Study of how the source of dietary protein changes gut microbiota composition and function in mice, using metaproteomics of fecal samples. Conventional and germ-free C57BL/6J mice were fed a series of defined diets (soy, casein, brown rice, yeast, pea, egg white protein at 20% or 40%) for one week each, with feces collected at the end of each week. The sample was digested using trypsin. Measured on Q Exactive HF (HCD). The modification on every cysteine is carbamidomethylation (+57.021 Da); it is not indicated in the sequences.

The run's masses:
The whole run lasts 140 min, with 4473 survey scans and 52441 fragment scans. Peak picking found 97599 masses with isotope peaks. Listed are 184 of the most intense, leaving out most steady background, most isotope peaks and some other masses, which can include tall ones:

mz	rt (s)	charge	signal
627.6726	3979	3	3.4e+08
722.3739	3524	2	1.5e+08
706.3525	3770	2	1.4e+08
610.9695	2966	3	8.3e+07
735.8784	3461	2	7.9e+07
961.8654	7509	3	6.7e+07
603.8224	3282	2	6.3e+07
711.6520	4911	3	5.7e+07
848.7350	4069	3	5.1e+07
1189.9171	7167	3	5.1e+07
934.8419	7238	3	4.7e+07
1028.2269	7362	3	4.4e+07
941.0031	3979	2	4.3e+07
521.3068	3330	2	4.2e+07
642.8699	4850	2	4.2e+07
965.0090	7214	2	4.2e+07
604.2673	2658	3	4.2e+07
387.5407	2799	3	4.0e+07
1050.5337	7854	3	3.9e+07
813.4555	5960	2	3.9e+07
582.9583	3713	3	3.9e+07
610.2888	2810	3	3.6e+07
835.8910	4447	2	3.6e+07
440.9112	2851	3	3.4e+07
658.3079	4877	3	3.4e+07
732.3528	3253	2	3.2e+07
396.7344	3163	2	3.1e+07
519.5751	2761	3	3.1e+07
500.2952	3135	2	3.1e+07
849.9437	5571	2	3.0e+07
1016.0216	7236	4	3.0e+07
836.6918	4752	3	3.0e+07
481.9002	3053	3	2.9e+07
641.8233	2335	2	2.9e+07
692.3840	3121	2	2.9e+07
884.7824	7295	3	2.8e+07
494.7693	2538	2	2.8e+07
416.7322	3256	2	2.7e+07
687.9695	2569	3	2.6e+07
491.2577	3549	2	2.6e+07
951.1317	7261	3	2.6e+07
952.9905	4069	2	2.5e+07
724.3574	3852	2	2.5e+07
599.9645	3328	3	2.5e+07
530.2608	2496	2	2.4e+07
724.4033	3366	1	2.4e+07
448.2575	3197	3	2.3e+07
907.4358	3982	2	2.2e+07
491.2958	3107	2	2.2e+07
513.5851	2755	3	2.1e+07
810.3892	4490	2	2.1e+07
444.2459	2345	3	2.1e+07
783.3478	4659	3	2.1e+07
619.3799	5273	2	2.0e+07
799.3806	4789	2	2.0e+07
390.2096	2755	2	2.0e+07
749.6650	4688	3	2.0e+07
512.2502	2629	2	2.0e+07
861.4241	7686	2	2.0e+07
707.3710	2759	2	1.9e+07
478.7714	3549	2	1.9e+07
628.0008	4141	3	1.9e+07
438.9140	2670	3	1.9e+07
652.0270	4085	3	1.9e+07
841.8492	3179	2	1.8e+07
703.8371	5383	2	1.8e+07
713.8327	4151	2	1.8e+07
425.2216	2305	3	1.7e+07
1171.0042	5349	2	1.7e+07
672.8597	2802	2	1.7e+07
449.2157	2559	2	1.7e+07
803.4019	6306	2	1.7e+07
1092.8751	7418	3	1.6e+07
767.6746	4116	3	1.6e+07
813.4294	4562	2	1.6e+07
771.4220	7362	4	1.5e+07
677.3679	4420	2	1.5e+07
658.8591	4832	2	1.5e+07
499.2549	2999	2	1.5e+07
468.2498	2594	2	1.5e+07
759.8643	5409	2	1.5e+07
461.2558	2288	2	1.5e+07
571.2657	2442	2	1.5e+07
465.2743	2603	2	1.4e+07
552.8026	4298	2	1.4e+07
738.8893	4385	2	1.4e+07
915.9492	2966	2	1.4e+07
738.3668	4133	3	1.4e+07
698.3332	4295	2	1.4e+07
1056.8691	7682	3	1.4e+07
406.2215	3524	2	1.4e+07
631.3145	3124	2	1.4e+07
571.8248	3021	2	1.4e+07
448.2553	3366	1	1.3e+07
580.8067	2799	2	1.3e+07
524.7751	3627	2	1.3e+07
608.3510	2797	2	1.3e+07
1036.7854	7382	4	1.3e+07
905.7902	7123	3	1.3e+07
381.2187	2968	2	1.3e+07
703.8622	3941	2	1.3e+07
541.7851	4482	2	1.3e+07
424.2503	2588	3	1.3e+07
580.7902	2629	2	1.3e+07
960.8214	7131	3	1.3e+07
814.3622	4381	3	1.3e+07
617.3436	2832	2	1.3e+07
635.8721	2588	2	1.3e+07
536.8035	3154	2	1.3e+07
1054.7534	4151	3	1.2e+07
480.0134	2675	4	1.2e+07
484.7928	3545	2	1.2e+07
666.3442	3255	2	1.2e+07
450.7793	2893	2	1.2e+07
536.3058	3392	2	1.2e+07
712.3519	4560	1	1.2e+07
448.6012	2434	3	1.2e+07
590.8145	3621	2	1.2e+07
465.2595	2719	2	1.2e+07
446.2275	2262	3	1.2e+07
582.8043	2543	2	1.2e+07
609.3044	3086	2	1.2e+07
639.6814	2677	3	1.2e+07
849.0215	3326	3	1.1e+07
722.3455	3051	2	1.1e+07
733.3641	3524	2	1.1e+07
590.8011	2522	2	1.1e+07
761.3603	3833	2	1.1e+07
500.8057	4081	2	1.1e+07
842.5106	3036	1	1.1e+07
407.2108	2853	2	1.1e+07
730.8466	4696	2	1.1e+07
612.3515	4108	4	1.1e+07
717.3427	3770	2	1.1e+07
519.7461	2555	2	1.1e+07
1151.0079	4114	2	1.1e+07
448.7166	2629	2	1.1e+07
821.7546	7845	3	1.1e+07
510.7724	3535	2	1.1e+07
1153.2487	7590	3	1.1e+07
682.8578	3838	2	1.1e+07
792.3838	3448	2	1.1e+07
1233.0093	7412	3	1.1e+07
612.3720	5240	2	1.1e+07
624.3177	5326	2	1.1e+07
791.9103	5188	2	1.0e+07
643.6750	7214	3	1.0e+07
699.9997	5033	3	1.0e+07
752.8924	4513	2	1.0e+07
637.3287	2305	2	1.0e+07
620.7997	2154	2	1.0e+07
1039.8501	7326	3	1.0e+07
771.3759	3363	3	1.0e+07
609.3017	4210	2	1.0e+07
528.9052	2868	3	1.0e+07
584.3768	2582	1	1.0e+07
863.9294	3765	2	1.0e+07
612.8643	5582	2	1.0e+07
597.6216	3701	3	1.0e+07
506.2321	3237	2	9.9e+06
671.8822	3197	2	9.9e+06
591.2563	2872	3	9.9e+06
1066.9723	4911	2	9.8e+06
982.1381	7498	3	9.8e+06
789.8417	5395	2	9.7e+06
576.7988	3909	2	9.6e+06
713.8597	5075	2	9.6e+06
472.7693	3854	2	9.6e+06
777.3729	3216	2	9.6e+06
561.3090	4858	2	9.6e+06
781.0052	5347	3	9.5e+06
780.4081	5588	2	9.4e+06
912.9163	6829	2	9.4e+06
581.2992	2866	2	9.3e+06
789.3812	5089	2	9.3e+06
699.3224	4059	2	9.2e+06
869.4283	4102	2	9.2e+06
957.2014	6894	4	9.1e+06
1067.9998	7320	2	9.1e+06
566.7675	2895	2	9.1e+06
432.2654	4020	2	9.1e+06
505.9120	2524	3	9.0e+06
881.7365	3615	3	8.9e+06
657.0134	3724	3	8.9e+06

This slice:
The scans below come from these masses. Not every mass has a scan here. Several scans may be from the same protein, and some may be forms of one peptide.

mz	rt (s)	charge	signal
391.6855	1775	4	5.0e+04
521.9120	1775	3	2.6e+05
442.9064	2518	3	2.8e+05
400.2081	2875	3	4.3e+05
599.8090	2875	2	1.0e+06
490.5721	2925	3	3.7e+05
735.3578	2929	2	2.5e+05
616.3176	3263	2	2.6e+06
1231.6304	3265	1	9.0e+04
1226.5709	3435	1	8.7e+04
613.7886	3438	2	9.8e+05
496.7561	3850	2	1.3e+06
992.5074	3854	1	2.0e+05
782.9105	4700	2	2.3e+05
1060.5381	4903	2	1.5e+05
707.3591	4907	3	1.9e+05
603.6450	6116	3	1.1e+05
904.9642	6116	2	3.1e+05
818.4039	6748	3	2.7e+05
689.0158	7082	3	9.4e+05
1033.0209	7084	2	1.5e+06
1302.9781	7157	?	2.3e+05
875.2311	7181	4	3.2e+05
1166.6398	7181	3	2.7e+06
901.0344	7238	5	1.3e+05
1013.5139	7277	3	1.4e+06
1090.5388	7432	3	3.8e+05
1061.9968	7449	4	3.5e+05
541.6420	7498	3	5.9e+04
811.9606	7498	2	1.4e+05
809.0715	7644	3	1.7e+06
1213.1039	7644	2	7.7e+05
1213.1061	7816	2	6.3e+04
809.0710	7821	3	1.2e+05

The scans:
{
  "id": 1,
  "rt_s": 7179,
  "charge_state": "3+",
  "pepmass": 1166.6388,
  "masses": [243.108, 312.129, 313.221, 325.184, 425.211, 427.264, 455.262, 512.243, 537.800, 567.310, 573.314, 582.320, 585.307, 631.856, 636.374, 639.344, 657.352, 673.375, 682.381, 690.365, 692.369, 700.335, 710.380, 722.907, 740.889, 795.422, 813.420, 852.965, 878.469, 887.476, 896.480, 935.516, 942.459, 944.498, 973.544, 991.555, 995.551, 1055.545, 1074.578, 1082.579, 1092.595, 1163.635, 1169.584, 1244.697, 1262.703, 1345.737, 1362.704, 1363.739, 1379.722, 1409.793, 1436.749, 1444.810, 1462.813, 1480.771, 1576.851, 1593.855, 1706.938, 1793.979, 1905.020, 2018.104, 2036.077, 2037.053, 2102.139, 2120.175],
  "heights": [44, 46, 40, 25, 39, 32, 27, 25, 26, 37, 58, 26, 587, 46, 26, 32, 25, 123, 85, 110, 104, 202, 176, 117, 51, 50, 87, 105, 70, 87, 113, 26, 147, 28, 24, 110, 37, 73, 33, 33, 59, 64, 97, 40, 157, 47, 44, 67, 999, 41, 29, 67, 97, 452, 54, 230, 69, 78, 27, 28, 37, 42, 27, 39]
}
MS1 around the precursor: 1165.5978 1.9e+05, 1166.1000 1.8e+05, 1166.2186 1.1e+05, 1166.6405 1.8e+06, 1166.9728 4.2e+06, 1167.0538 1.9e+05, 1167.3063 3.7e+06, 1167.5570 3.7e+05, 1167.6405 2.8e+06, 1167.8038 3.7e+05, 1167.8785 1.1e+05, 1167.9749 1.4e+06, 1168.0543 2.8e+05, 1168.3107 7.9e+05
Suggested sequence: IGGIGGPSAPAITAVTVNQSLLTPLNLEIDPNAQR
Probability: 99%
Protein: Keratin, type II cuticular Hb4 (Krt84, Q99M73, Mus musculus) (or a close relative), a common contaminant
Ions assigned: internal NQ 243.11 | internal PLN 325.18 | a6 427.26 | b6 455.26 | internal PLNLE 567.31 | y5 585.31 | b8 639.34 | a9 682.38 | y12^2 690.37 | b9-H2O 692.37 | y6 700.34 | b9 710.38 | y13^2 740.89 | y7 813.42 | b11 878.47 | y8 942.46 | b12-H2O 973.54 | b12 991.56 | y9 1055.55 | b13-H2O 1074.58 | b13 1092.60 | b14 1163.64 | y10 1169.58 | b15-H2O 1244.70 | b15 1262.70 | b16-H2O 1345.74 | y12-NH3 1362.70 | b16 1363.74 | y12 1379.72 | b17-H2O 1444.81 | b17 1462.81 | y13 1480.77 | b18 1576.85 | y14 1593.86 | y15 1706.94 | y16 1793.98 | b21 1905.02 | b22 2018.10 | y18 2036.08 | b23-NH3 2102.14

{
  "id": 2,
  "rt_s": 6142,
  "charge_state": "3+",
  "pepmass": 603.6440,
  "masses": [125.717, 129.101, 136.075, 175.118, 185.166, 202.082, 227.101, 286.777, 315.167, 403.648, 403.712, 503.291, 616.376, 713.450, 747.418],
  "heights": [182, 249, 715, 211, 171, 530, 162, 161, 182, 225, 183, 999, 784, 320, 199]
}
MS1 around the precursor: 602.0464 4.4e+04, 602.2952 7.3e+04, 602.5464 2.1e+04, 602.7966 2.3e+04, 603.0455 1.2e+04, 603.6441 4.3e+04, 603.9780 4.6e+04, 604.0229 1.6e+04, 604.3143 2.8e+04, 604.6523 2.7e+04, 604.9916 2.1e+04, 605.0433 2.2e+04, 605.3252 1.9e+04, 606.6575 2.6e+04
Suggested sequence: SNLEPLFDNYITNLR
Probability: 90%
Protein: Keratin, type II cuticular Hb4 (Krt84, Q99M73, Mus musculus) (or a close relative), a common contaminant
Ions assigned: immonium Y 136.08 | y1 175.12 | b2 202.08 | internal EP 227.10 | b3 315.17 | y4 503.29 | y5 616.38

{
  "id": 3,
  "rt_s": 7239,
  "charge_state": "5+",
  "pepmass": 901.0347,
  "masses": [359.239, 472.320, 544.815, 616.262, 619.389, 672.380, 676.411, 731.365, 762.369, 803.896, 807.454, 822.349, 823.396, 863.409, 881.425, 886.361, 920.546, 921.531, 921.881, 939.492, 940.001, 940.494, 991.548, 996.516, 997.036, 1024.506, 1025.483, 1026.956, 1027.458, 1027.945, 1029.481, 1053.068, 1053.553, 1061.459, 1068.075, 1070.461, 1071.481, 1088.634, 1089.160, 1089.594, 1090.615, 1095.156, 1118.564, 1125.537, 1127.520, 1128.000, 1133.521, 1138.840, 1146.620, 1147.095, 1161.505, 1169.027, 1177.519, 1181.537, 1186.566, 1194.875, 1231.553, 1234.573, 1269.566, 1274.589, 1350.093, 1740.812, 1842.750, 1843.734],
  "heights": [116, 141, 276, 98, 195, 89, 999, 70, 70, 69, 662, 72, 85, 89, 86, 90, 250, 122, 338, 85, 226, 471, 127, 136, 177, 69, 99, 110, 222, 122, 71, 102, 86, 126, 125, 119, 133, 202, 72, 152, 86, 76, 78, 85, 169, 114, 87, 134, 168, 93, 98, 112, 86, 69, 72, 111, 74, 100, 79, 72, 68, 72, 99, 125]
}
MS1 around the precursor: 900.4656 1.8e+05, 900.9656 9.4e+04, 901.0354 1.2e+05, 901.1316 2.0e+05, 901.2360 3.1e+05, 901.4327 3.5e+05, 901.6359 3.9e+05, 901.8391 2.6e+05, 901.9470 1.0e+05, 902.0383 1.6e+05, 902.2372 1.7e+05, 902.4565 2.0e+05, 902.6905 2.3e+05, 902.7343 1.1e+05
Suggested sequence: KKDYCGCMIIEDEEAPISITLDDTKPDGSMPAIMGFILAR
Probability: 90%
Protein: Amine oxidase [flavin-containing] A (Maoa, Q64133, Mus musculus)
Ions assigned: y3 359.24 | y4 472.32 | y10^2 544.82 | y5 619.39 | y6 676.41 | y14-NH3^2 731.37 | y7 807.45 | b14^2 886.36 | y8 920.55 | b15^2 921.88 | b17^2 1026.96 | b17^2+i 1027.46 | b18-H2O^2 1061.46 | b18^2 1070.46 | y10 1088.63 | b20-NH3^2 1169.03 | b20^2 1177.52 | b10 1269.57 | b15 1842.75

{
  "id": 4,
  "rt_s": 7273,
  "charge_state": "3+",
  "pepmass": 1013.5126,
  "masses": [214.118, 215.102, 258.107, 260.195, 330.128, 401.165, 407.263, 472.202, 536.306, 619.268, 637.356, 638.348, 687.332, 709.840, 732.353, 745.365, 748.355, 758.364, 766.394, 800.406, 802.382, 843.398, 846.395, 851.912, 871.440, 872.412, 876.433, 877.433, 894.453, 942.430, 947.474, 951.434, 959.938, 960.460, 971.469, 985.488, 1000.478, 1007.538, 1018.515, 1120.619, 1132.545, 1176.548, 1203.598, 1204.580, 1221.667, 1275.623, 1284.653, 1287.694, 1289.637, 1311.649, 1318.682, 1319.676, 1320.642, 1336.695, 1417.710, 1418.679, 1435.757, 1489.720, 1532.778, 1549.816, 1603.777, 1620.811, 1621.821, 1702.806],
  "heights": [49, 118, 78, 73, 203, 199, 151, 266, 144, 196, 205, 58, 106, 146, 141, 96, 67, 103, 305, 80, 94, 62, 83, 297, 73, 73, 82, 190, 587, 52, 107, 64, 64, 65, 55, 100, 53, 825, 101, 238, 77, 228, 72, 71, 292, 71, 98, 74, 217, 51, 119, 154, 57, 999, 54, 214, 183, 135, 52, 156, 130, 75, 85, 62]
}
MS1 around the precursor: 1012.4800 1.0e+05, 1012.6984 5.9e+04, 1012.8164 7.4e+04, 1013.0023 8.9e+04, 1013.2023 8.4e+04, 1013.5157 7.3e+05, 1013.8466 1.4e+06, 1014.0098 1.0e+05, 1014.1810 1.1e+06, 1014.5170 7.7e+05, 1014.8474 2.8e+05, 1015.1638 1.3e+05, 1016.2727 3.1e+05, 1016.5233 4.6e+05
Suggested sequence: DVDAAFLNKSDLEANVDTLIQETEFLK
Probability: 99%
Protein: Keratin, type II cuticular Hb4 (Krt84, Q99M73, Mus musculus) (or a close relative), a common contaminant
Ions assigned: internal NV 214.12 | b2 215.10 | internal QE 258.11 | y2 260.20 | b3 330.13 | b4 401.17 | y3 407.26 | b5 472.20 | y4 536.31 | b6 619.27 | y5 637.36 | b13^2 709.84 | b7 732.35 | b14^2 745.37 | y6 766.39 | b15^2 802.38 | b16-NH3^2 843.40 | b8 846.40 | b16^2 851.91 | y7-H2O 876.43 | y7-NH3 877.43 | y7 894.45 | b18-NH3^2 951.43 | y8 1007.54 | y9 1120.62 | b11 1176.55 | y10 1221.67 | b12 1289.64 | y11-H2O 1318.68 | y23^2 1319.68 | y11 1336.70 | b13 1418.68 | y12 1435.76 | b14 1489.72 | y13-NH3 1532.78 | y13 1549.82 | b16 1702.81

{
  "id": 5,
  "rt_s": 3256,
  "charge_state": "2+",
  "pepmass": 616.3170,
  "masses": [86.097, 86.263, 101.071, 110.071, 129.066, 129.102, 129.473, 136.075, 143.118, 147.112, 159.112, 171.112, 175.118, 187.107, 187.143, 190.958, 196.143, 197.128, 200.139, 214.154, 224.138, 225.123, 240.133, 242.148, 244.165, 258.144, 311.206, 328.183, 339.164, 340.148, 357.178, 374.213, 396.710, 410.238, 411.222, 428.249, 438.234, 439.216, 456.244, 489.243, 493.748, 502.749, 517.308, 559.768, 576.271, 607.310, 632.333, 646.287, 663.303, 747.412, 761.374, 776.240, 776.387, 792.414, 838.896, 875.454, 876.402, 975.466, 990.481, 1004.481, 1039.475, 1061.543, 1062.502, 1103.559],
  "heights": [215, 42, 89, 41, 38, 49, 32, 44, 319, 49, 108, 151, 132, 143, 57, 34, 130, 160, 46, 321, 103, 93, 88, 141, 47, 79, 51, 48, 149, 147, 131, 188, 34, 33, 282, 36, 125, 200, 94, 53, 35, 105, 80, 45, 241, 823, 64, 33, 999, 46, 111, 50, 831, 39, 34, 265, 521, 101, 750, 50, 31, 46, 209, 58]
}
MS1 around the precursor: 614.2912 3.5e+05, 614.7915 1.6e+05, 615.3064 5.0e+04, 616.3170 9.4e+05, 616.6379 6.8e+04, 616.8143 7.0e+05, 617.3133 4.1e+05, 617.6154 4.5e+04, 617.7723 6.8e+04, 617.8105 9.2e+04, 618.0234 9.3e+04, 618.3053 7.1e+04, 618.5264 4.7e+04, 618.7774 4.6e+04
Suggested sequence: QLDVLSSDQAR
Probability: 99%
Protein: Keratin, type II cuticular Hb4 (Krt84, Q99M73, Mus musculus) (or a close relative), a common contaminant
Ions assigned: immonium L/I 86.10 | a1 101.07 | y1 175.12 | a2 214.15 | b2-H2O 224.14 | b2-NH3 225.12 | b2 242.15 | internal LDV 328.18 | b3-H2O 339.16 | b3-NH3 340.15 | b3 357.18 | y3 374.21 | a4 428.25 | y8^2 438.23 | b4-NH3 439.22 | b4 456.24 | y4 489.24 | y5 576.27 | p-H2O^2 607.31 | y6 663.30 | y7 776.39 | y8 875.45 | y9 990.48 | y10 1103.56

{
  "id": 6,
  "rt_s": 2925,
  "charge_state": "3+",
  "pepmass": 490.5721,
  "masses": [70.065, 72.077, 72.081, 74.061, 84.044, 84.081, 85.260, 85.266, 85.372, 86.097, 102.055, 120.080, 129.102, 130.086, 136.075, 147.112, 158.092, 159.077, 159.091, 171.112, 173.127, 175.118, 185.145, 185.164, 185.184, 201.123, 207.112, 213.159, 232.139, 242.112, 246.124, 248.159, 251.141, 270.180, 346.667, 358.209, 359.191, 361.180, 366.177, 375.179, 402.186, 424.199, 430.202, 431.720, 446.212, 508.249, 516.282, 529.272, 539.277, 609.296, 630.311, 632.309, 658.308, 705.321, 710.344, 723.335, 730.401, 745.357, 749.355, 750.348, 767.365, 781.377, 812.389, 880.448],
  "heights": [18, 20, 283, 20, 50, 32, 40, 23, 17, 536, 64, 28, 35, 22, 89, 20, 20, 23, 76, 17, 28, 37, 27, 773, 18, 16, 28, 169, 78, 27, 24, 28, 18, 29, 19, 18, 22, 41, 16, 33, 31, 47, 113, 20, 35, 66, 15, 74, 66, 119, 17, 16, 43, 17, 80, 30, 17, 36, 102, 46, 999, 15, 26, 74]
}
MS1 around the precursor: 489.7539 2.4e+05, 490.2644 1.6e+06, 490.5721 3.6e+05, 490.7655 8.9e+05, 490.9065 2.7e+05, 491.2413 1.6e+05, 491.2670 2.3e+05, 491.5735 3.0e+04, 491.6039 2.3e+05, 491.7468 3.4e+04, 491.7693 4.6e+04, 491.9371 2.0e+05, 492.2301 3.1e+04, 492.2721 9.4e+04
Suggested sequence: SRADVESWYQTK
Probability: 99%
Protein: Keratin, type II cuticular Hb4 (Krt84, Q99M73, Mus musculus) (or a close relative), a common contaminant
Ions assigned: immonium V 72.08 | y1^2 74.06 | immonium E-H2O 84.04 | immonium K-NH3 84.08 | immonium E 102.06 | y1-H2O 129.10 | y1-NH3 130.09 | immonium Y 136.08 | y1 147.11 | b3^2 158.09 | immonium W 159.09 | y2 248.16 | y3-H2O 358.21 | y3-NH3 359.19 | b4 430.20 | b5 529.27 | y4 539.28 | b6 658.31 | b7 745.36 | y6 812.39

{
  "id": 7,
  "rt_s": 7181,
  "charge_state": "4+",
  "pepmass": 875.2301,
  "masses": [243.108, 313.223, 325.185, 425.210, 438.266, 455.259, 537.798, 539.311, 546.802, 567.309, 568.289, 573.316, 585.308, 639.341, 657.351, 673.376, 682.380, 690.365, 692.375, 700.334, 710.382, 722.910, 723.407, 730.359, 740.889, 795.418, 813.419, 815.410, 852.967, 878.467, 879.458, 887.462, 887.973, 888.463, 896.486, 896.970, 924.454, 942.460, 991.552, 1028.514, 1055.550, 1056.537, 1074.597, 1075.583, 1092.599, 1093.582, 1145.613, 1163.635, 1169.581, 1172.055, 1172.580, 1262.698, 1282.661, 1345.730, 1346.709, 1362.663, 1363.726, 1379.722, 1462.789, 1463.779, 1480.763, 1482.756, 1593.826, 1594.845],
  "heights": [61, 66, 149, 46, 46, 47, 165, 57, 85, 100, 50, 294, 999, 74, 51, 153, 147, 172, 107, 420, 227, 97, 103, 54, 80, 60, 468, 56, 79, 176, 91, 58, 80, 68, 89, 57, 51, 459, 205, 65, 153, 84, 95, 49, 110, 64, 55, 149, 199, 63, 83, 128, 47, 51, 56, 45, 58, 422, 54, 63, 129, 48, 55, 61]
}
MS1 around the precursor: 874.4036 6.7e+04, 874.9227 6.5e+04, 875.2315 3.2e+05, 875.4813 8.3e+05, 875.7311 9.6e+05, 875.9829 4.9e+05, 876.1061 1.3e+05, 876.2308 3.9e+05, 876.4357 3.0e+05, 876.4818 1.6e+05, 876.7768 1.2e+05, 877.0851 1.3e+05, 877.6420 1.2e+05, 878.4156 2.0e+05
Same neutral mass as scan 1, in a different charge state and at about the same time. Shared peaks include scan 1's y7, y8, y9, y10, y12, y12^2, y13 and y13^2.
Suggested sequence: IGGIGGPSAPAITAVTVNQSLLTPLNLEIDPNAQR
Probability: 99%
Protein: Keratin, type II cuticular Hb4 (Krt84, Q99M73, Mus musculus) (or a close relative), a common contaminant
Ions assigned: internal NQ 243.11 | internal PLN 325.19 | internal PLNL 438.27 | b6 455.26 | internal PLNLE 567.31 | y5 585.31 | b8 639.34 | y12^2 690.37 | b9-H2O 692.38 | y6 700.33 | b9 710.38 | y13^2 740.89 | y7 813.42 | b11 878.47 | y8-H2O 924.45 | y8 942.46 | b12 991.55 | y9 1055.55 | b13-H2O 1074.60 | b13 1092.60 | b14 1163.64 | y10 1169.58 | b15 1262.70 | y11 1282.66 | b16-H2O 1345.73 | y12 1379.72 | y13 1480.76

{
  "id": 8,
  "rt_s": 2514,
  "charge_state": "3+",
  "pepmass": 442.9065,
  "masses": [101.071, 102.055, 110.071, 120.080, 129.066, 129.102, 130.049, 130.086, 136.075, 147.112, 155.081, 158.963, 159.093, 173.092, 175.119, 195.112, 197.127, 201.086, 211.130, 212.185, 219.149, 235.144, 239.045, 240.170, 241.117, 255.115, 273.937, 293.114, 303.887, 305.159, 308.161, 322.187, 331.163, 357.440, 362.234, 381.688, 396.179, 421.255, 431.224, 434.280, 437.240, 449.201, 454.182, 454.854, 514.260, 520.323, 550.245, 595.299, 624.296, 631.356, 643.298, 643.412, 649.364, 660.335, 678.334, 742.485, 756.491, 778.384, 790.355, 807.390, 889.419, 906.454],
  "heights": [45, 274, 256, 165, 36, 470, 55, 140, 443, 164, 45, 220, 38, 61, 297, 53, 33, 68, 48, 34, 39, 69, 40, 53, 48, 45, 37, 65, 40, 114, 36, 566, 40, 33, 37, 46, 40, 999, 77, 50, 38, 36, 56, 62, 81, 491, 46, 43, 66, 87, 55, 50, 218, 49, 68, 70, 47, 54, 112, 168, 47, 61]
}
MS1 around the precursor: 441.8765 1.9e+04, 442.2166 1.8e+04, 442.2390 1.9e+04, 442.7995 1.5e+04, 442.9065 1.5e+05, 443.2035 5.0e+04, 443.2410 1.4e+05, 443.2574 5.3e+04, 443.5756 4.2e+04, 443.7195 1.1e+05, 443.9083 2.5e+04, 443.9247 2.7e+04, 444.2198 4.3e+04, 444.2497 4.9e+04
Suggested sequence: KKYEEEVVFR
Probability: 99%
Protein: Keratin, type II cuticular Hb4 (Krt84, Q99M73, Mus musculus) (or a close relative), a common contaminant
Ions assigned: immonium E 102.06 | immonium F 120.08 | b2^2 129.10 | immonium Y 136.08 | y1 175.12 | y3^2 211.13 | b2-NH3 240.17 | internal YE 293.11 | y2-NH3 305.16 | y2 322.19 | b5-NH3^2 331.16 | y3 421.26 | y4 520.32 | internal KYEE 550.25 | y5-H2O 631.36 | y5 649.36 | b5-H2O 660.34 | b6-NH3 790.36 | b6 807.39 | b7-NH3 889.42 | b7 906.45

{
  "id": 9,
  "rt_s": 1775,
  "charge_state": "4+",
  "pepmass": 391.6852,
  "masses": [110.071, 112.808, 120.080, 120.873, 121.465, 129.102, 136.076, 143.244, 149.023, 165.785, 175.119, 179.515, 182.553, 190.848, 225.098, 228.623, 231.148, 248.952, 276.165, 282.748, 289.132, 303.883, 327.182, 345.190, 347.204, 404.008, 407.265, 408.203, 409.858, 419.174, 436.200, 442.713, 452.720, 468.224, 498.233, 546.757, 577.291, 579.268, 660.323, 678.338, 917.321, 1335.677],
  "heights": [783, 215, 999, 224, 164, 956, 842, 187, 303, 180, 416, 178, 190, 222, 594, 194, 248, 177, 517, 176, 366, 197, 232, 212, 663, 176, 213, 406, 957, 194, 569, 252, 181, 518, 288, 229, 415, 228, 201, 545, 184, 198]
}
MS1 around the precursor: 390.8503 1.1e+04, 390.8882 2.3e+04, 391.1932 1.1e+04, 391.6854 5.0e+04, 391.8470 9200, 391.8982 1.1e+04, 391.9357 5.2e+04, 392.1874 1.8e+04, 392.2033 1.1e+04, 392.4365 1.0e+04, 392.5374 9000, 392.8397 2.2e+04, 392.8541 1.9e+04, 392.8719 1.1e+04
Suggested sequence: KCFPESHTTEATR
Probability: 99%
Protein: Bleomycin hydrolase (Blmh, Q8R016, Mus musculus)
Ions assigned: immonium H 110.07 | immonium F 120.08 | y1 175.12 | internal SH 225.10 | y2 276.17 | b2 289.13 | y3 347.20 | y7^2 408.20 | b3-NH3 419.17 | b3 436.20 | y8-H2O^2 442.71 | y5 577.29 | y6-H2O 660.32 | y6 678.34

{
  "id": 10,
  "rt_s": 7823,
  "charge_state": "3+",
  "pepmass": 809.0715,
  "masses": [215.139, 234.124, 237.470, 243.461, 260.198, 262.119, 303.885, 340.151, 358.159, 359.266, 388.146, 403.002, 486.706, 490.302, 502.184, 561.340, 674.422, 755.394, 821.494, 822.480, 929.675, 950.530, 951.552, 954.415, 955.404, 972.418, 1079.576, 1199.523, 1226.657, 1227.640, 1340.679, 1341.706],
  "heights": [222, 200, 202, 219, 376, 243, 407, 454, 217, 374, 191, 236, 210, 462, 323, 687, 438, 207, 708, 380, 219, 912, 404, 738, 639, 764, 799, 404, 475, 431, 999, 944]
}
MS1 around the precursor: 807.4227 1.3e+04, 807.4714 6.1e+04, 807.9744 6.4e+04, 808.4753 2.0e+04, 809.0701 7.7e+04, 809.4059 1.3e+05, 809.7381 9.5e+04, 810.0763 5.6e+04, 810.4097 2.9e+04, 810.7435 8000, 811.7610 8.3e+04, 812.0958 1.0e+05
Suggested sequence: ELDINSDNAINFEEFLAMVIK
Probability: 99%
Protein: Protein S100-A8 (S100a8, P27005, Mus musculus)
Ions assigned: a2 215.14 | internal NF-CO 234.12 | y2 260.20 | internal NF 262.12 | b3-H2O 340.15 | b3 358.16 | y3 359.27 | internal SDNA 388.15 | y4 490.30 | y5 561.34 | y6 674.42 | y7 821.49 | y8 950.53 | b9-H2O 954.42 | b9-NH3 955.40 | b9 972.42 | y9 1079.58 | y10 1226.66 | y11 1340.68

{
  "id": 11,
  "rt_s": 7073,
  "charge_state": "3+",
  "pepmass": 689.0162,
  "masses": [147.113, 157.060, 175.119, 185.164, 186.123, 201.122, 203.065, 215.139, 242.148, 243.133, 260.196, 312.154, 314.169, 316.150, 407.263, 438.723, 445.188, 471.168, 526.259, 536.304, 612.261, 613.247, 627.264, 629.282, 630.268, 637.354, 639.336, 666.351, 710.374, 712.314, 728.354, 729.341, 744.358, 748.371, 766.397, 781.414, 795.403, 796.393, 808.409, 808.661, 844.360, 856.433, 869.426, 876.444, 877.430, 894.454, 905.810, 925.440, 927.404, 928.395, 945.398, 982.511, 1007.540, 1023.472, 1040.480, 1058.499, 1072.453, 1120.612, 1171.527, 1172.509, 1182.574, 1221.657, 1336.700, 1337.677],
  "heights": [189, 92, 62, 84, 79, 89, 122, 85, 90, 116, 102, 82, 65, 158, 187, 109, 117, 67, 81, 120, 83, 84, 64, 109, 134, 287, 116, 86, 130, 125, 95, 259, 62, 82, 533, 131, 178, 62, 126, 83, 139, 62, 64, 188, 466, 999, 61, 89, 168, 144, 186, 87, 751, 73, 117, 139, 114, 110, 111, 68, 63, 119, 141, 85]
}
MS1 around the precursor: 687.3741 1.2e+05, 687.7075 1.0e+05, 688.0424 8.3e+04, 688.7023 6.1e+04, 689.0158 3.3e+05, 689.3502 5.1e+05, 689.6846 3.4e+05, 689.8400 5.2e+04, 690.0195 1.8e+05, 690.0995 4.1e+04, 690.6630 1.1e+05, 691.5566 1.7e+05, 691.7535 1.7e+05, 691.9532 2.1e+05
Compared with scan 4, the neutral mass is about 973.49 Da lighter. Recurring here: scan 4's y4, y5, y6, y7, y8, y9, y10 and y11. Shifted by that mass: that scan's b11 to 203.07 (b2 here), b12 to 316.15 (b3 here), b13 to 445.19 (b4 here).
Suggested sequence: SDLEANVDTLIQETEFLK
Probability: 99%
Protein: Keratin, type II cuticular Hb4 (Krt84, Q99M73, Mus musculus) (or a close relative), a common contaminant
Ions assigned: y1 147.11 | b2 203.07 | internal TL 215.14 | internal IQ 242.15 | internal LE 243.13 | y2 260.20 | internal LEA 314.17 | b3 316.15 | y3 407.26 | y7-H2O^2 438.72 | b4 445.19 | y4 536.30 | b6-H2O 612.26 | b6-NH3 613.25 | b6 630.27 | y5 637.35 | b7-NH3 712.31 | b7 729.34 | y6 766.40 | b8 844.36 | y7-H2O 876.44 | y7-NH3 877.43 | y7 894.45 | b9-H2O 927.40 | b9-NH3 928.40 | b9 945.40 | y8 1007.54 | b10-H2O 1040.48 | b10 1058.50 | y9 1120.61 | y10 1221.66 | y11 1336.70

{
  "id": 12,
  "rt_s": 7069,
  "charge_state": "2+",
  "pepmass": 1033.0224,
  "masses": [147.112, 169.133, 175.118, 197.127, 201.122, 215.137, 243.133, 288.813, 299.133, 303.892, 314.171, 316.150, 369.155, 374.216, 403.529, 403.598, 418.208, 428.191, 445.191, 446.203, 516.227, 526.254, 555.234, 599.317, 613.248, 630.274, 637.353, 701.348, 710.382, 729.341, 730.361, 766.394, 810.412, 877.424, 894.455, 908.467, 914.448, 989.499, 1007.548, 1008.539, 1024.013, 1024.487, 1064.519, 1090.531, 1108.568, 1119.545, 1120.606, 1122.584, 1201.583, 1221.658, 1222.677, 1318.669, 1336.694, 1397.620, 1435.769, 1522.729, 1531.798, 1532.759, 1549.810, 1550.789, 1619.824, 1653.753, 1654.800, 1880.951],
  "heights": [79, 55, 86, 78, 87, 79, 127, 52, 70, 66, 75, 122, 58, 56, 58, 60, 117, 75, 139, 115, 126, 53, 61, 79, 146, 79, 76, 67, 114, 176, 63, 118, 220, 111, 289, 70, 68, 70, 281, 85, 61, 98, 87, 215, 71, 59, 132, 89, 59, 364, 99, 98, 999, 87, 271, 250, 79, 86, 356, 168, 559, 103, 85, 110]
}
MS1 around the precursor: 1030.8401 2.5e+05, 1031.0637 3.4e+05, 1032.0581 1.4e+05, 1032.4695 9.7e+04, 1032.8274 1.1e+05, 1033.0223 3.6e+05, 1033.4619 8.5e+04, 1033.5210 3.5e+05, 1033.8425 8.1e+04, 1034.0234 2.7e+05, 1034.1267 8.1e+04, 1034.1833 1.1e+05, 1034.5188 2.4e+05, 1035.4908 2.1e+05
The same neutral mass as scan 11, at another charge and at about the same time. Shared peaks include scan 11's y1, y5, y6, y7, y8, y9, y10 and y11.
Suggested sequence: SDLEANVDTLIQETEFLK
Probability: 99%
Protein: Keratin, type II cuticular Hb4 (Krt84, Q99M73, Mus musculus) (or a close relative), a common contaminant
Ions assigned: y1 147.11 | internal TL-H2O 197.13 | internal TL 215.14 | internal LE 243.13 | internal LEA 314.17 | b3 316.15 | b4 445.19 | b5 516.23 | b6-NH3 613.25 | b6 630.27 | y5 637.35 | a7 701.35 | b7 729.34 | y6 766.39 | y7-NH3 877.42 | y7 894.46 | y17^2 989.50 | y8 1007.55 | p-H2O^2 1024.01 | y9 1120.61 | y10 1221.66 | y11-H2O 1318.67 | y11 1336.69 | y12 1435.77 | y13-H2O 1531.80 | y13-NH3 1532.76 | y13 1549.81

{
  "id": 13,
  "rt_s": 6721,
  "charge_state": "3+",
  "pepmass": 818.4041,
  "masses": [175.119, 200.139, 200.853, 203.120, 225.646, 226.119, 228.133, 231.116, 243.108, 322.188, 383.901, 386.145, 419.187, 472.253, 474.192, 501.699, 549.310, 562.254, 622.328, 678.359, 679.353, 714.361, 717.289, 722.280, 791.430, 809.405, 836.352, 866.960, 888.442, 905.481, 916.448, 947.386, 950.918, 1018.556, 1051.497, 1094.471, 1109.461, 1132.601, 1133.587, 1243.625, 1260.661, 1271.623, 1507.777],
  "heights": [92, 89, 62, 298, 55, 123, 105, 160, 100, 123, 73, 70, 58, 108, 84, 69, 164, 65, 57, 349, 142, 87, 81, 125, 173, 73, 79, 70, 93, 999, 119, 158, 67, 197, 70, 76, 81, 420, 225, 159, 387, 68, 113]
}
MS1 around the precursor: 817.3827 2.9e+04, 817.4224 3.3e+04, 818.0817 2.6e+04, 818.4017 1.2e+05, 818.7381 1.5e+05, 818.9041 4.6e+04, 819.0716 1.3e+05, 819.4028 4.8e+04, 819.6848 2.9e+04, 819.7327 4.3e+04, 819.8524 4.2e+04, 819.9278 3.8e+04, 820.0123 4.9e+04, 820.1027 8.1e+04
Suggested sequence: MVTTECPQFVQNINIENLFR
Probability: 99%
Protein: Protein S100-A8 (S100a8, P27005, Mus musculus)
Ions assigned: y1 175.12 | internal VQ-CO 200.14 | a2 203.12 | internal PQ 226.12 | internal VQ 228.13 | b2 231.12 | internal QN 243.11 | y2 322.19 | internal CPQ 386.15 | internal PQFV 472.25 | y4 549.31 | b5 562.25 | y10-NH3^2 622.33 | y5 678.36 | b6 722.28 | y6 791.43 | y13-NH3^2 809.41 | y7-NH3 888.44 | y7 905.48 | b8 947.39 | y8 1018.56 | b9 1094.47 | y9 1132.60 | y10-NH3 1243.63 | y10 1260.66

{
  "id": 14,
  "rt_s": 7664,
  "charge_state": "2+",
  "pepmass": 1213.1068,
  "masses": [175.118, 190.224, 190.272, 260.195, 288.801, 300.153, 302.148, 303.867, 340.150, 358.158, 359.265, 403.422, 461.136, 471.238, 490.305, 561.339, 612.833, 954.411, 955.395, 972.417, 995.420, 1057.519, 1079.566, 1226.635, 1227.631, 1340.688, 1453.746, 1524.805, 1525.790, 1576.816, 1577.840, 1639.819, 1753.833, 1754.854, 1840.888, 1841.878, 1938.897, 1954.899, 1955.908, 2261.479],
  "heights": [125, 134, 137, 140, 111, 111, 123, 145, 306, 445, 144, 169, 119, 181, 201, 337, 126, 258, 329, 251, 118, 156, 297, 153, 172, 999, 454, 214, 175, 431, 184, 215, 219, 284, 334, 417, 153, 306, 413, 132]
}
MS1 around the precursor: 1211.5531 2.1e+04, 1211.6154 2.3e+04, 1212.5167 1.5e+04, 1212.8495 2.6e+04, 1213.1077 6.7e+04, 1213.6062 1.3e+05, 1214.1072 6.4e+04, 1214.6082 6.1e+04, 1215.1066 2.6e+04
Same neutral mass as scan 10, at another charge, but 3 min earlier. Recurring here: scan 10's b9, y2, y3, y4, y5, y9, y10 and y11.
Suggested sequence: ELDINSDNAINFEEFLAMVIK
Probability: 99%
Protein: Protein S100-A8 (S100a8, P27005, Mus musculus)
Ions assigned: y2 260.20 | internal AMV 302.15 | b3-H2O 340.15 | b3 358.16 | y3 359.27 | b4 471.24 | y4 490.31 | y5 561.34 | b9-H2O 954.41 | b9-NH3 955.40 | b9 972.42 | y9 1079.57 | y10 1226.64 | y10+i 1227.63 | y11 1340.69 | y12 1453.75 | y13 1524.81 | y16 1840.89 | y16+i 1841.88

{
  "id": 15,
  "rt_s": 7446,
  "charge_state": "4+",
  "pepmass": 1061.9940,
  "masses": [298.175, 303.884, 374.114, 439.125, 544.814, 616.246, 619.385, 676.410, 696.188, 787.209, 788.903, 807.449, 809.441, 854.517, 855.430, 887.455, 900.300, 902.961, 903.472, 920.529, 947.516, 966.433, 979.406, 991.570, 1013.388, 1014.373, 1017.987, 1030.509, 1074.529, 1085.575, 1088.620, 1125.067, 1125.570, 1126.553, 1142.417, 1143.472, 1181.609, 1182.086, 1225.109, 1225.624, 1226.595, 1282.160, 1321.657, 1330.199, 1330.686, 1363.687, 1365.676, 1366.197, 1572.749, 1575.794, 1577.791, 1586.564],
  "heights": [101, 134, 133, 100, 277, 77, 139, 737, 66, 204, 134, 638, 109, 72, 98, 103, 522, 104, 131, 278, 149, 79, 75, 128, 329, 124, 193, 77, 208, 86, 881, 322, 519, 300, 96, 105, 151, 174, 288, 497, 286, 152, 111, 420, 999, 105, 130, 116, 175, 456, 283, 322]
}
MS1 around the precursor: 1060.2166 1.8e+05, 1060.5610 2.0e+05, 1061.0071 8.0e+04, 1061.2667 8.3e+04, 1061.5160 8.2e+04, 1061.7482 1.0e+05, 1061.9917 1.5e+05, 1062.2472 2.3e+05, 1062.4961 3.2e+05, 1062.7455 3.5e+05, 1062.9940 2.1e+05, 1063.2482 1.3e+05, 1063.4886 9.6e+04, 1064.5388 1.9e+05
Against scan 3, the neutral mass is about 256.19 Da lighter. Shared peaks include that scan's y5, y6, y7, y8, y10 and y10^2. Moved by the same mass: that scan's b10 to 1013.39 (b8 here), b15 to 1586.56 (b13 here).
Suggested sequence: DYCGCMIIEDEEAPISITLDDTKPDGSMPAIMGFILAR
Probability: 99%
Protein: Amine oxidase [flavin-containing] A (Maoa, Q64133, Mus musculus)
Ions assigned: internal PIS 298.18 | internal EDE 374.11 | b3 439.13 | y10^2 544.81 | y5 619.39 | y6 676.41 | b6 787.21 | y7 807.45 | b7 900.30 | y17^2 902.96 | y8 920.53 | y9 991.57 | b8 1013.39 | y19^2 1017.99 | y20^2 1074.53 | y10 1088.62 | y21^2 1125.07 | y21^2+i 1125.57 | b9 1142.42 | y22^2 1181.61 | y23^2 1225.11 | y25-NH3^2 1321.66 | y25^2 1330.20 | y13 1363.69 | y15 1575.79 | b13 1586.56

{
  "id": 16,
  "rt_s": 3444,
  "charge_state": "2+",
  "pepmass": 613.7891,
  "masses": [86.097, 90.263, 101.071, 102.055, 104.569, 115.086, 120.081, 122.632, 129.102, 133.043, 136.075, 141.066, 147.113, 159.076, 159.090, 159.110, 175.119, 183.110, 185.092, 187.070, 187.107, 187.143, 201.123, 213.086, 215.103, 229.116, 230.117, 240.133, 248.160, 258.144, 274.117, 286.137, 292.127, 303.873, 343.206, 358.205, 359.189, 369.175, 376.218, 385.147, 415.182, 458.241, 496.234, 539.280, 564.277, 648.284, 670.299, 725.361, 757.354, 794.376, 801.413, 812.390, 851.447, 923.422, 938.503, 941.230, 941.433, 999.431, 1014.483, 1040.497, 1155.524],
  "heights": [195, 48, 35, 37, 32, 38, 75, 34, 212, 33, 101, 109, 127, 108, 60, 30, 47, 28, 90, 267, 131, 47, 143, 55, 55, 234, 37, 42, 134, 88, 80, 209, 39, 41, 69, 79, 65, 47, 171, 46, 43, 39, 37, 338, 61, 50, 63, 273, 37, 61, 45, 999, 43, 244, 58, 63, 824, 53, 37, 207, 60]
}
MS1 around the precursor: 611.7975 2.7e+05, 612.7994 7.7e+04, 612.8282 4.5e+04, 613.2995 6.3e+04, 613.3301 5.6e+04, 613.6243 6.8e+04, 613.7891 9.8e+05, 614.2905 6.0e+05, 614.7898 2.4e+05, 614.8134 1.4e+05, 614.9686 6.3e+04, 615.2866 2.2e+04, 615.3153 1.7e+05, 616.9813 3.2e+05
Compared with scan 6, the neutral mass is about 243.13 Da lighter. Recurring here: scan 6's y1, y2, y4 and y6. Moved by the same mass: scan 6's b4 to 187.07 (b2 here), b5 to 286.14 (b3 here), b6 to 415.18 (b4 here).
Suggested sequence: ADVESWYQTK
Probability: 99%
Protein: Keratin, type II cuticular Hb4 (Krt84, Q99M73, Mus musculus) (or a close relative), a common contaminant
Ions assigned: immonium Q 101.07 | immonium E 102.06 | y1-H2O 129.10 | immonium Y 136.08 | y1 147.11 | a2 159.08 | immonium W 159.09 | b2 187.07 | internal DV-CO 187.11 | internal VE-CO 201.12 | internal DV 215.10 | internal VE 229.12 | y2 248.16 | a3 258.14 | internal SW 274.12 | b3 286.14 | internal YQ 292.13 | y3-H2O 358.21 | y3-NH3 359.19 | y3 376.22 | b4 415.18 | y4 539.28 | y5 725.36 | y6-H2O 794.38 | y6 812.39 | y7-H2O 923.42 | y7 941.43 | y8 1040.50 | y9 1155.52

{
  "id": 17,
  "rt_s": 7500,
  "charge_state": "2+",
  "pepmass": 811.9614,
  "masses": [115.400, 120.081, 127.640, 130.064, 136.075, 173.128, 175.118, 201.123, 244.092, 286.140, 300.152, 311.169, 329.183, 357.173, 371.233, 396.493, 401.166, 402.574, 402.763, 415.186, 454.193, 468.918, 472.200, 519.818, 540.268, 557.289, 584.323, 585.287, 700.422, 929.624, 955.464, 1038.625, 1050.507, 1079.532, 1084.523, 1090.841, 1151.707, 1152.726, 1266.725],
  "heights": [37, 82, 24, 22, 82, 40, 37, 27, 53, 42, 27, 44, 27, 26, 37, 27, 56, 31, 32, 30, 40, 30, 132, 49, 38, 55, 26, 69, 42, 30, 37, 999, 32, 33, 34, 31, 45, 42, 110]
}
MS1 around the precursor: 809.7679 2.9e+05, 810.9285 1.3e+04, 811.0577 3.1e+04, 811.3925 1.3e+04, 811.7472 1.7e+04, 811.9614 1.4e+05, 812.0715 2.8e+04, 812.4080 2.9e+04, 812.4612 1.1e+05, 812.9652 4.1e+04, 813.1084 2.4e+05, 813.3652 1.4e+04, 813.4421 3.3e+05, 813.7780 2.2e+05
Suggested sequence: ADGLDIPQLLEAVLR
Probability: 90%
Protein: Fucose mutarotase (Fuom, Q8R2K1, Mus musculus)
Ions assigned: y1 175.12 | b3 244.09 | internal DGL 286.14 | internal EAV 300.15 | a4 329.18 | b4 357.17 | internal DGLD 401.17 | b5-H2O 454.19 | b5 472.20 | y9^2 519.82 | a6 557.29 | b6 585.29 | y6 700.42 | y9 1038.63 | y10 1151.71 | y11 1266.73

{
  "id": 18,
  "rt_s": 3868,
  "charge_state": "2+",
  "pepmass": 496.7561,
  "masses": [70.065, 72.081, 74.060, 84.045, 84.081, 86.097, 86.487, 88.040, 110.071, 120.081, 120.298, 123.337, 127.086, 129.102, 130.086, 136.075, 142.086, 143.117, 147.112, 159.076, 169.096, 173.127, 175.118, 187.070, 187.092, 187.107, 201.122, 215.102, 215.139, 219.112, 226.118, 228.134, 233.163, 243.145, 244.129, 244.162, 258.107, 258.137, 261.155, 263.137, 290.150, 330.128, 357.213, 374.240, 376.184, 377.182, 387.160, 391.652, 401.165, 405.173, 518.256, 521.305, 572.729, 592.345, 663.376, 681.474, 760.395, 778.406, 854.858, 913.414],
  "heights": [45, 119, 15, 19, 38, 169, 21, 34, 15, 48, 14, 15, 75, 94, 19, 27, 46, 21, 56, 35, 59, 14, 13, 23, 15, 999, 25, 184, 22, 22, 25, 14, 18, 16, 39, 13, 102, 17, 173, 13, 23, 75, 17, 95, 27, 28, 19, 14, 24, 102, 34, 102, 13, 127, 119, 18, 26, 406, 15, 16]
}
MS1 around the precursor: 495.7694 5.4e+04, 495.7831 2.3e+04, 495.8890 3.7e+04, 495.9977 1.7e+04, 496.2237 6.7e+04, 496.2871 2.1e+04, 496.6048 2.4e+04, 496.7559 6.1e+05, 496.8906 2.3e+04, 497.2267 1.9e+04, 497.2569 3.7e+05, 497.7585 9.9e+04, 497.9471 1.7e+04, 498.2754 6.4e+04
Against scan 4, the neutral mass is about 2046.02 Da lighter. Shared peaks include that scan's b2, b3 and b4.
Suggested sequence: DVDAAFLNK
Probability: 99%
Protein: Keratin, type II cuticular Hb4 (Krt84, Q99M73, Mus musculus) (or a close relative), a common contaminant
Ions assigned: immonium V 72.08 | immonium K-NH3 84.08 | immonium L/I 86.10 | a1 88.04 | immonium F 120.08 | y1-H2O 129.10 | y1-NH3 130.09 | y1 147.11 | internal DA-CO 159.08 | internal DA 187.07 | a2 187.11 | b2 215.10 | internal AF 219.11 | internal LN 228.13 | y2-H2O 243.15 | y2-NH3 244.13 | internal DAA 258.11 | y2 261.16 | internal AAF 290.15 | b3 330.13 | y3-NH3 357.21 | y3 374.24 | b4 401.17 | internal DAAF 405.17 | y4 521.31 | y5 592.35 | y6 663.38 | y7-H2O 760.40 | y7 778.41

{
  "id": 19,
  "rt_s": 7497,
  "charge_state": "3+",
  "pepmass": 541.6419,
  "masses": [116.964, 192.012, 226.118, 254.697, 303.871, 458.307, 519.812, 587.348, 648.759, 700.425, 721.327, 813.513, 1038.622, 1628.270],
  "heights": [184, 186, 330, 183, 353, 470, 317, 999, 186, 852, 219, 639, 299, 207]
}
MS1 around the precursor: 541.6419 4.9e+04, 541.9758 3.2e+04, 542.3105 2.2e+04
The same neutral mass as scan 17, at another charge and at about the same time. Shared peaks include scan 17's y6, y9 and y9^2.
Suggested sequence: ADGLDIPQLLEAVLR
Probability: 90%
Protein: Fucose mutarotase (Fuom, Q8R2K1, Mus musculus)
Ions assigned: internal PQ 226.12 | y4 458.31 | y9^2 519.81 | y5 587.35 | y6 700.43 | y7 813.51 | y9 1038.62

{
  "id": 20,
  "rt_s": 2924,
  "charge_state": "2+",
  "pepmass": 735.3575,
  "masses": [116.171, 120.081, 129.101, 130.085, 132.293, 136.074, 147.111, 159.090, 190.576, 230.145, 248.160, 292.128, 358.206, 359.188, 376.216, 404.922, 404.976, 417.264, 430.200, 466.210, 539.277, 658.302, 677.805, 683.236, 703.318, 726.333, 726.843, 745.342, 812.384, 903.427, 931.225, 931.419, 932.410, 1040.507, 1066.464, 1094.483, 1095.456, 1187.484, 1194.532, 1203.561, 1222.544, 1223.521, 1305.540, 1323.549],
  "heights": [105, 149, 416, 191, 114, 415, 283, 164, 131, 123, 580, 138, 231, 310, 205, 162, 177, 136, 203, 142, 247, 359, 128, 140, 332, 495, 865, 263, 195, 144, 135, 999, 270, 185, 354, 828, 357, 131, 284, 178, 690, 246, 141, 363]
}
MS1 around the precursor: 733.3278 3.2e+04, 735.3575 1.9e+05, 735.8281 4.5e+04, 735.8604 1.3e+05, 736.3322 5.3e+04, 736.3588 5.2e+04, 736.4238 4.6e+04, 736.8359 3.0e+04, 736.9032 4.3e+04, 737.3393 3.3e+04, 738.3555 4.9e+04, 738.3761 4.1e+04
Same neutral mass as scan 6, at another charge and at about the same time. Shared peaks include scan 6's b4, b6, b7, y1, y2, y4 and y6.
Suggested sequence: SRADVESWYQTK
Probability: 99%
Protein: Keratin, type II cuticular Hb4 (Krt84, Q99M73, Mus musculus) (or a close relative), a common contaminant
Ions assigned: y1-H2O 129.10 | y1-NH3 130.09 | immonium Y 136.07 | y1 147.11 | immonium W 159.09 | y2-H2O 230.15 | y2 248.16 | internal YQ 292.13 | y3-H2O 358.21 | y3-NH3 359.19 | y3 376.22 | b4 430.20 | b8^2 466.21 | y4 539.28 | b6 658.30 | p-H2O^2 726.33 | p-NH3^2 726.84 | b7 745.34 | y6 812.38 | a8 903.43 | b8 931.42 | y8 1040.51 | b9 1094.48 | b10 1222.54

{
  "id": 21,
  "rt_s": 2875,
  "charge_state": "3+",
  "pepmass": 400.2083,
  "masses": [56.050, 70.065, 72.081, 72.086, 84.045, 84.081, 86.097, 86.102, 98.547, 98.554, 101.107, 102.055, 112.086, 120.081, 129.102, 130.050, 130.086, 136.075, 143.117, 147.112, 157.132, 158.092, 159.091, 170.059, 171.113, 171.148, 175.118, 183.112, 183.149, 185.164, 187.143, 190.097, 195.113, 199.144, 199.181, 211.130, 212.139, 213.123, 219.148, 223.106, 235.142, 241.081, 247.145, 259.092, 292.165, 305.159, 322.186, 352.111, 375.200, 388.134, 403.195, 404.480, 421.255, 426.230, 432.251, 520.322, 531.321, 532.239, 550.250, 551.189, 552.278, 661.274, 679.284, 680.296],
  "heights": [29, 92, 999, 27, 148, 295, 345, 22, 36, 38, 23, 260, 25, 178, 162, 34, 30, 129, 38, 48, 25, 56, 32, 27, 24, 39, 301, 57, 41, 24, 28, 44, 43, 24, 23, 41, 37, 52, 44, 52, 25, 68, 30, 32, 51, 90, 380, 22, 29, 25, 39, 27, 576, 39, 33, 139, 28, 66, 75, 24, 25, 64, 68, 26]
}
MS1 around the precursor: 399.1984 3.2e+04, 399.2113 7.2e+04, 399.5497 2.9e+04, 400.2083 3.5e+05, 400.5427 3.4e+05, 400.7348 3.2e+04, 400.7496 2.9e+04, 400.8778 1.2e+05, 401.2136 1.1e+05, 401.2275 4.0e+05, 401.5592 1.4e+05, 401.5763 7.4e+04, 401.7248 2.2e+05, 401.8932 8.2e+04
Relative to scan 8, this peptide measures about 128.09 Da lighter. Recurring here: that scan's y1, y2, y3, y3^2 and y4. Shifted by that mass: that scan's b6 to 679.28 (b5 here).
Suggested sequence: KYEEEVVFR
Probability: 99%
Protein: Keratin, type II cuticular Hb4 (Krt84, Q99M73, Mus musculus) (or a close relative), a common contaminant
Ions assigned: immonium V 72.08 | immonium E-H2O 84.05 | immonium K-NH3 84.08 | a1 101.11 | immonium E 102.06 | immonium R-NH3 112.09 | immonium F 120.08 | immonium Y 136.08 | y1-NH3 158.09 | internal VV-CO 171.15 | y1 175.12 | internal VV 199.14 | y3^2 211.13 | internal VF-CO 219.15 | internal EE-H2O 241.08 | internal VF 247.15 | internal EE 259.09 | b2 292.17 | y2-NH3 305.16 | y2 322.19 | internal EEE 388.13 | b3-H2O 403.20 | y3 421.26 | y4 520.32 | b4-H2O 532.24 | b4 550.25 | b5-H2O 661.27 | b5 679.28

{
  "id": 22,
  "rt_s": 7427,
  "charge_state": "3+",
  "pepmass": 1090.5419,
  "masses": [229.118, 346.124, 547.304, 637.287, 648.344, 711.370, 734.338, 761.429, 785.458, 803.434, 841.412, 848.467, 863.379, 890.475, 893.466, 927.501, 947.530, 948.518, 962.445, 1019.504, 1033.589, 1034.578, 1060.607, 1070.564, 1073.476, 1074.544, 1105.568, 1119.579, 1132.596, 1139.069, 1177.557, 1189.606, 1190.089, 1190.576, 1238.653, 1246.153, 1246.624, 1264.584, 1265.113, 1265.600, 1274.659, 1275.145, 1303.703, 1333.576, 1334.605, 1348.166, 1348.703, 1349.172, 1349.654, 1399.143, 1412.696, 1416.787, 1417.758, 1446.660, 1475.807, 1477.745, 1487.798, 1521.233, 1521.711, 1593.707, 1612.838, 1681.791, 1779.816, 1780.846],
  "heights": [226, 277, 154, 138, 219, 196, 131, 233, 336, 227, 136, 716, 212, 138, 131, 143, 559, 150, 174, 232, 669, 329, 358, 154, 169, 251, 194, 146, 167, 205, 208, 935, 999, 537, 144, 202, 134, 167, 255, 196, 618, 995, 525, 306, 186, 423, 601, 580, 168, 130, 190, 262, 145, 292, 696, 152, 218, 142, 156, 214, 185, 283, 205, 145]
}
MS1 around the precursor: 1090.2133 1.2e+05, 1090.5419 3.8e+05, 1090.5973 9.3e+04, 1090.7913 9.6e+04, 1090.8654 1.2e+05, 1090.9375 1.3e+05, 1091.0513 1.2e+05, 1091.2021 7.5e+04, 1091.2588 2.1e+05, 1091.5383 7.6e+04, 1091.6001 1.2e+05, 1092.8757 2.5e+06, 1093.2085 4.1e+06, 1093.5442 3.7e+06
Suggested sequence: no reliable match

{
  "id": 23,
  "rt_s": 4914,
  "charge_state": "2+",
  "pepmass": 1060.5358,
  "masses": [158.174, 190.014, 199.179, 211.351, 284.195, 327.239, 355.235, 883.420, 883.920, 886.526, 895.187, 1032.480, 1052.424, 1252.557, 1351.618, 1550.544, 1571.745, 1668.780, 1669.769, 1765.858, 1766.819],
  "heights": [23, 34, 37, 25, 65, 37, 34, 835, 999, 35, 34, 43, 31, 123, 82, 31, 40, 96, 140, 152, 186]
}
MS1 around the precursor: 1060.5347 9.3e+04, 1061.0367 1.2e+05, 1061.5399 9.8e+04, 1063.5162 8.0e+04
Suggested sequence: LIGAPPGYVGYEEGGQLTEAV
Probability: 90%
Protein: Chaperone protein ClpB2, chloroplastic (CLPB2, Q75GT3, Oryza sativa)
Ions assigned: a2 199.18 | b3 284.20 | a4 327.24 | b4 355.24 | y10 1032.48 | y12 1252.56 | y13 1351.62 | y15 1571.75 | y16 1668.78 | y17 1765.86

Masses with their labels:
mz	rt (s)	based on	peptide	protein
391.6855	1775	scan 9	KCFPESHTTEATR	Blmh
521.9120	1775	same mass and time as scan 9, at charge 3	KCFPESHTTEATR	Blmh
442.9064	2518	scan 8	KKYEEEVVFR	Krt84 (or a close relative), a contaminant
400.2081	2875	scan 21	KYEEEVVFR	Krt84 (or a close relative), a contaminant
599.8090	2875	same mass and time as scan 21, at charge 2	KYEEEVVFR	Krt84 (or a close relative), a contaminant
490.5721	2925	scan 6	SRADVESWYQTK	Krt84 (or a close relative), a contaminant
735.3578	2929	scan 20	SRADVESWYQTK	Krt84 (or a close relative), a contaminant
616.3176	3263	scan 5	QLDVLSSDQAR	Krt84 (or a close relative), a contaminant
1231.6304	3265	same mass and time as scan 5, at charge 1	QLDVLSSDQAR	Krt84 (or a close relative), a contaminant
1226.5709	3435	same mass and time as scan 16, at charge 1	ADVESWYQTK	Krt84 (or a close relative), a contaminant
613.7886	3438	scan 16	ADVESWYQTK	Krt84 (or a close relative), a contaminant
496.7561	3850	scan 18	DVDAAFLNK	Krt84 (or a close relative), a contaminant
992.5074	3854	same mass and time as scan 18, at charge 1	DVDAAFLNK	Krt84 (or a close relative), a contaminant
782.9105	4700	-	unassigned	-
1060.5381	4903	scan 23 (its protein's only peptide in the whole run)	LIGAPPGYVGYEEGGQLTEAV	CLPB2 (rests on one peptide)
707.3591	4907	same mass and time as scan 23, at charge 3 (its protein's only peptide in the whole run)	LIGAPPGYVGYEEGGQLTEAV	CLPB2 (rests on one peptide)
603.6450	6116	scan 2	SNLEPLFDNYITNLR	Krt84 (or a close relative), a contaminant
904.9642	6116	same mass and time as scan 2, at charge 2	SNLEPLFDNYITNLR	Krt84 (or a close relative), a contaminant
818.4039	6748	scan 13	MVTTECPQFVQNINIENLFR	S100a8
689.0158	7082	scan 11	SDLEANVDTLIQETEFLK	Krt84 (or a close relative), a contaminant
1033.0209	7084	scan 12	SDLEANVDTLIQETEFLK	Krt84 (or a close relative), a contaminant
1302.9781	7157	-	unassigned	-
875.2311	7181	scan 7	IGGIGGPSAPAITAVTVNQSLLTPLNLEIDPNAQR	Krt84 (or a close relative), a contaminant
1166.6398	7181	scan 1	IGGIGGPSAPAITAVTVNQSLLTPLNLEIDPNAQR	Krt84 (or a close relative), a contaminant
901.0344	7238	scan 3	KKDYCGCMIIEDEEAPISITLDDTKPDGSMPAIMGFILAR	Maoa
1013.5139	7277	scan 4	DVDAAFLNKSDLEANVDTLIQETEFLK	Krt84 (or a close relative), a contaminant
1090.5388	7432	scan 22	unassigned	-
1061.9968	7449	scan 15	DYCGCMIIEDEEAPISITLDDTKPDGSMPAIMGFILAR	Maoa
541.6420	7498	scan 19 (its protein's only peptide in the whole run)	ADGLDIPQLLEAVLR	Fuom (rests on one peptide)
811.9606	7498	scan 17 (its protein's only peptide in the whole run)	ADGLDIPQLLEAVLR	Fuom (rests on one peptide)
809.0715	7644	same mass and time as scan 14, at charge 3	ELDINSDNAINFEEFLAMVIK	S100a8
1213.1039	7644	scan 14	ELDINSDNAINFEEFLAMVIK	S100a8
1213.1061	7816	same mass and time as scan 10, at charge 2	ELDINSDNAINFEEFLAMVIK	S100a8
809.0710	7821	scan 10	ELDINSDNAINFEEFLAMVIK	S100a8

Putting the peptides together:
- Scans 1, 2, 4, 5, 6, 7, 8, 11, 12, 16, 18, 20 and 21: 10 peptides of Keratin, type II cuticular Hb4 (Krt84, Q99M73, Mus musculus), a common contaminant. These scans cover residues 134-168, 216-230, 232-242, 259-268, 281-307 and 356-367 of its 603 residues.
- Scans 3 and 15: 2 peptides of Amine oxidase [flavin-containing] A (Maoa, Q64133, Mus musculus). These scans cover residues 317-356 of its 526 residues.
- Scans 10, 13 and 14: 2 peptides of Protein S100-A8 (S100a8, P27005, Mus musculus). These scans cover residues 37-77 of its 89 residues.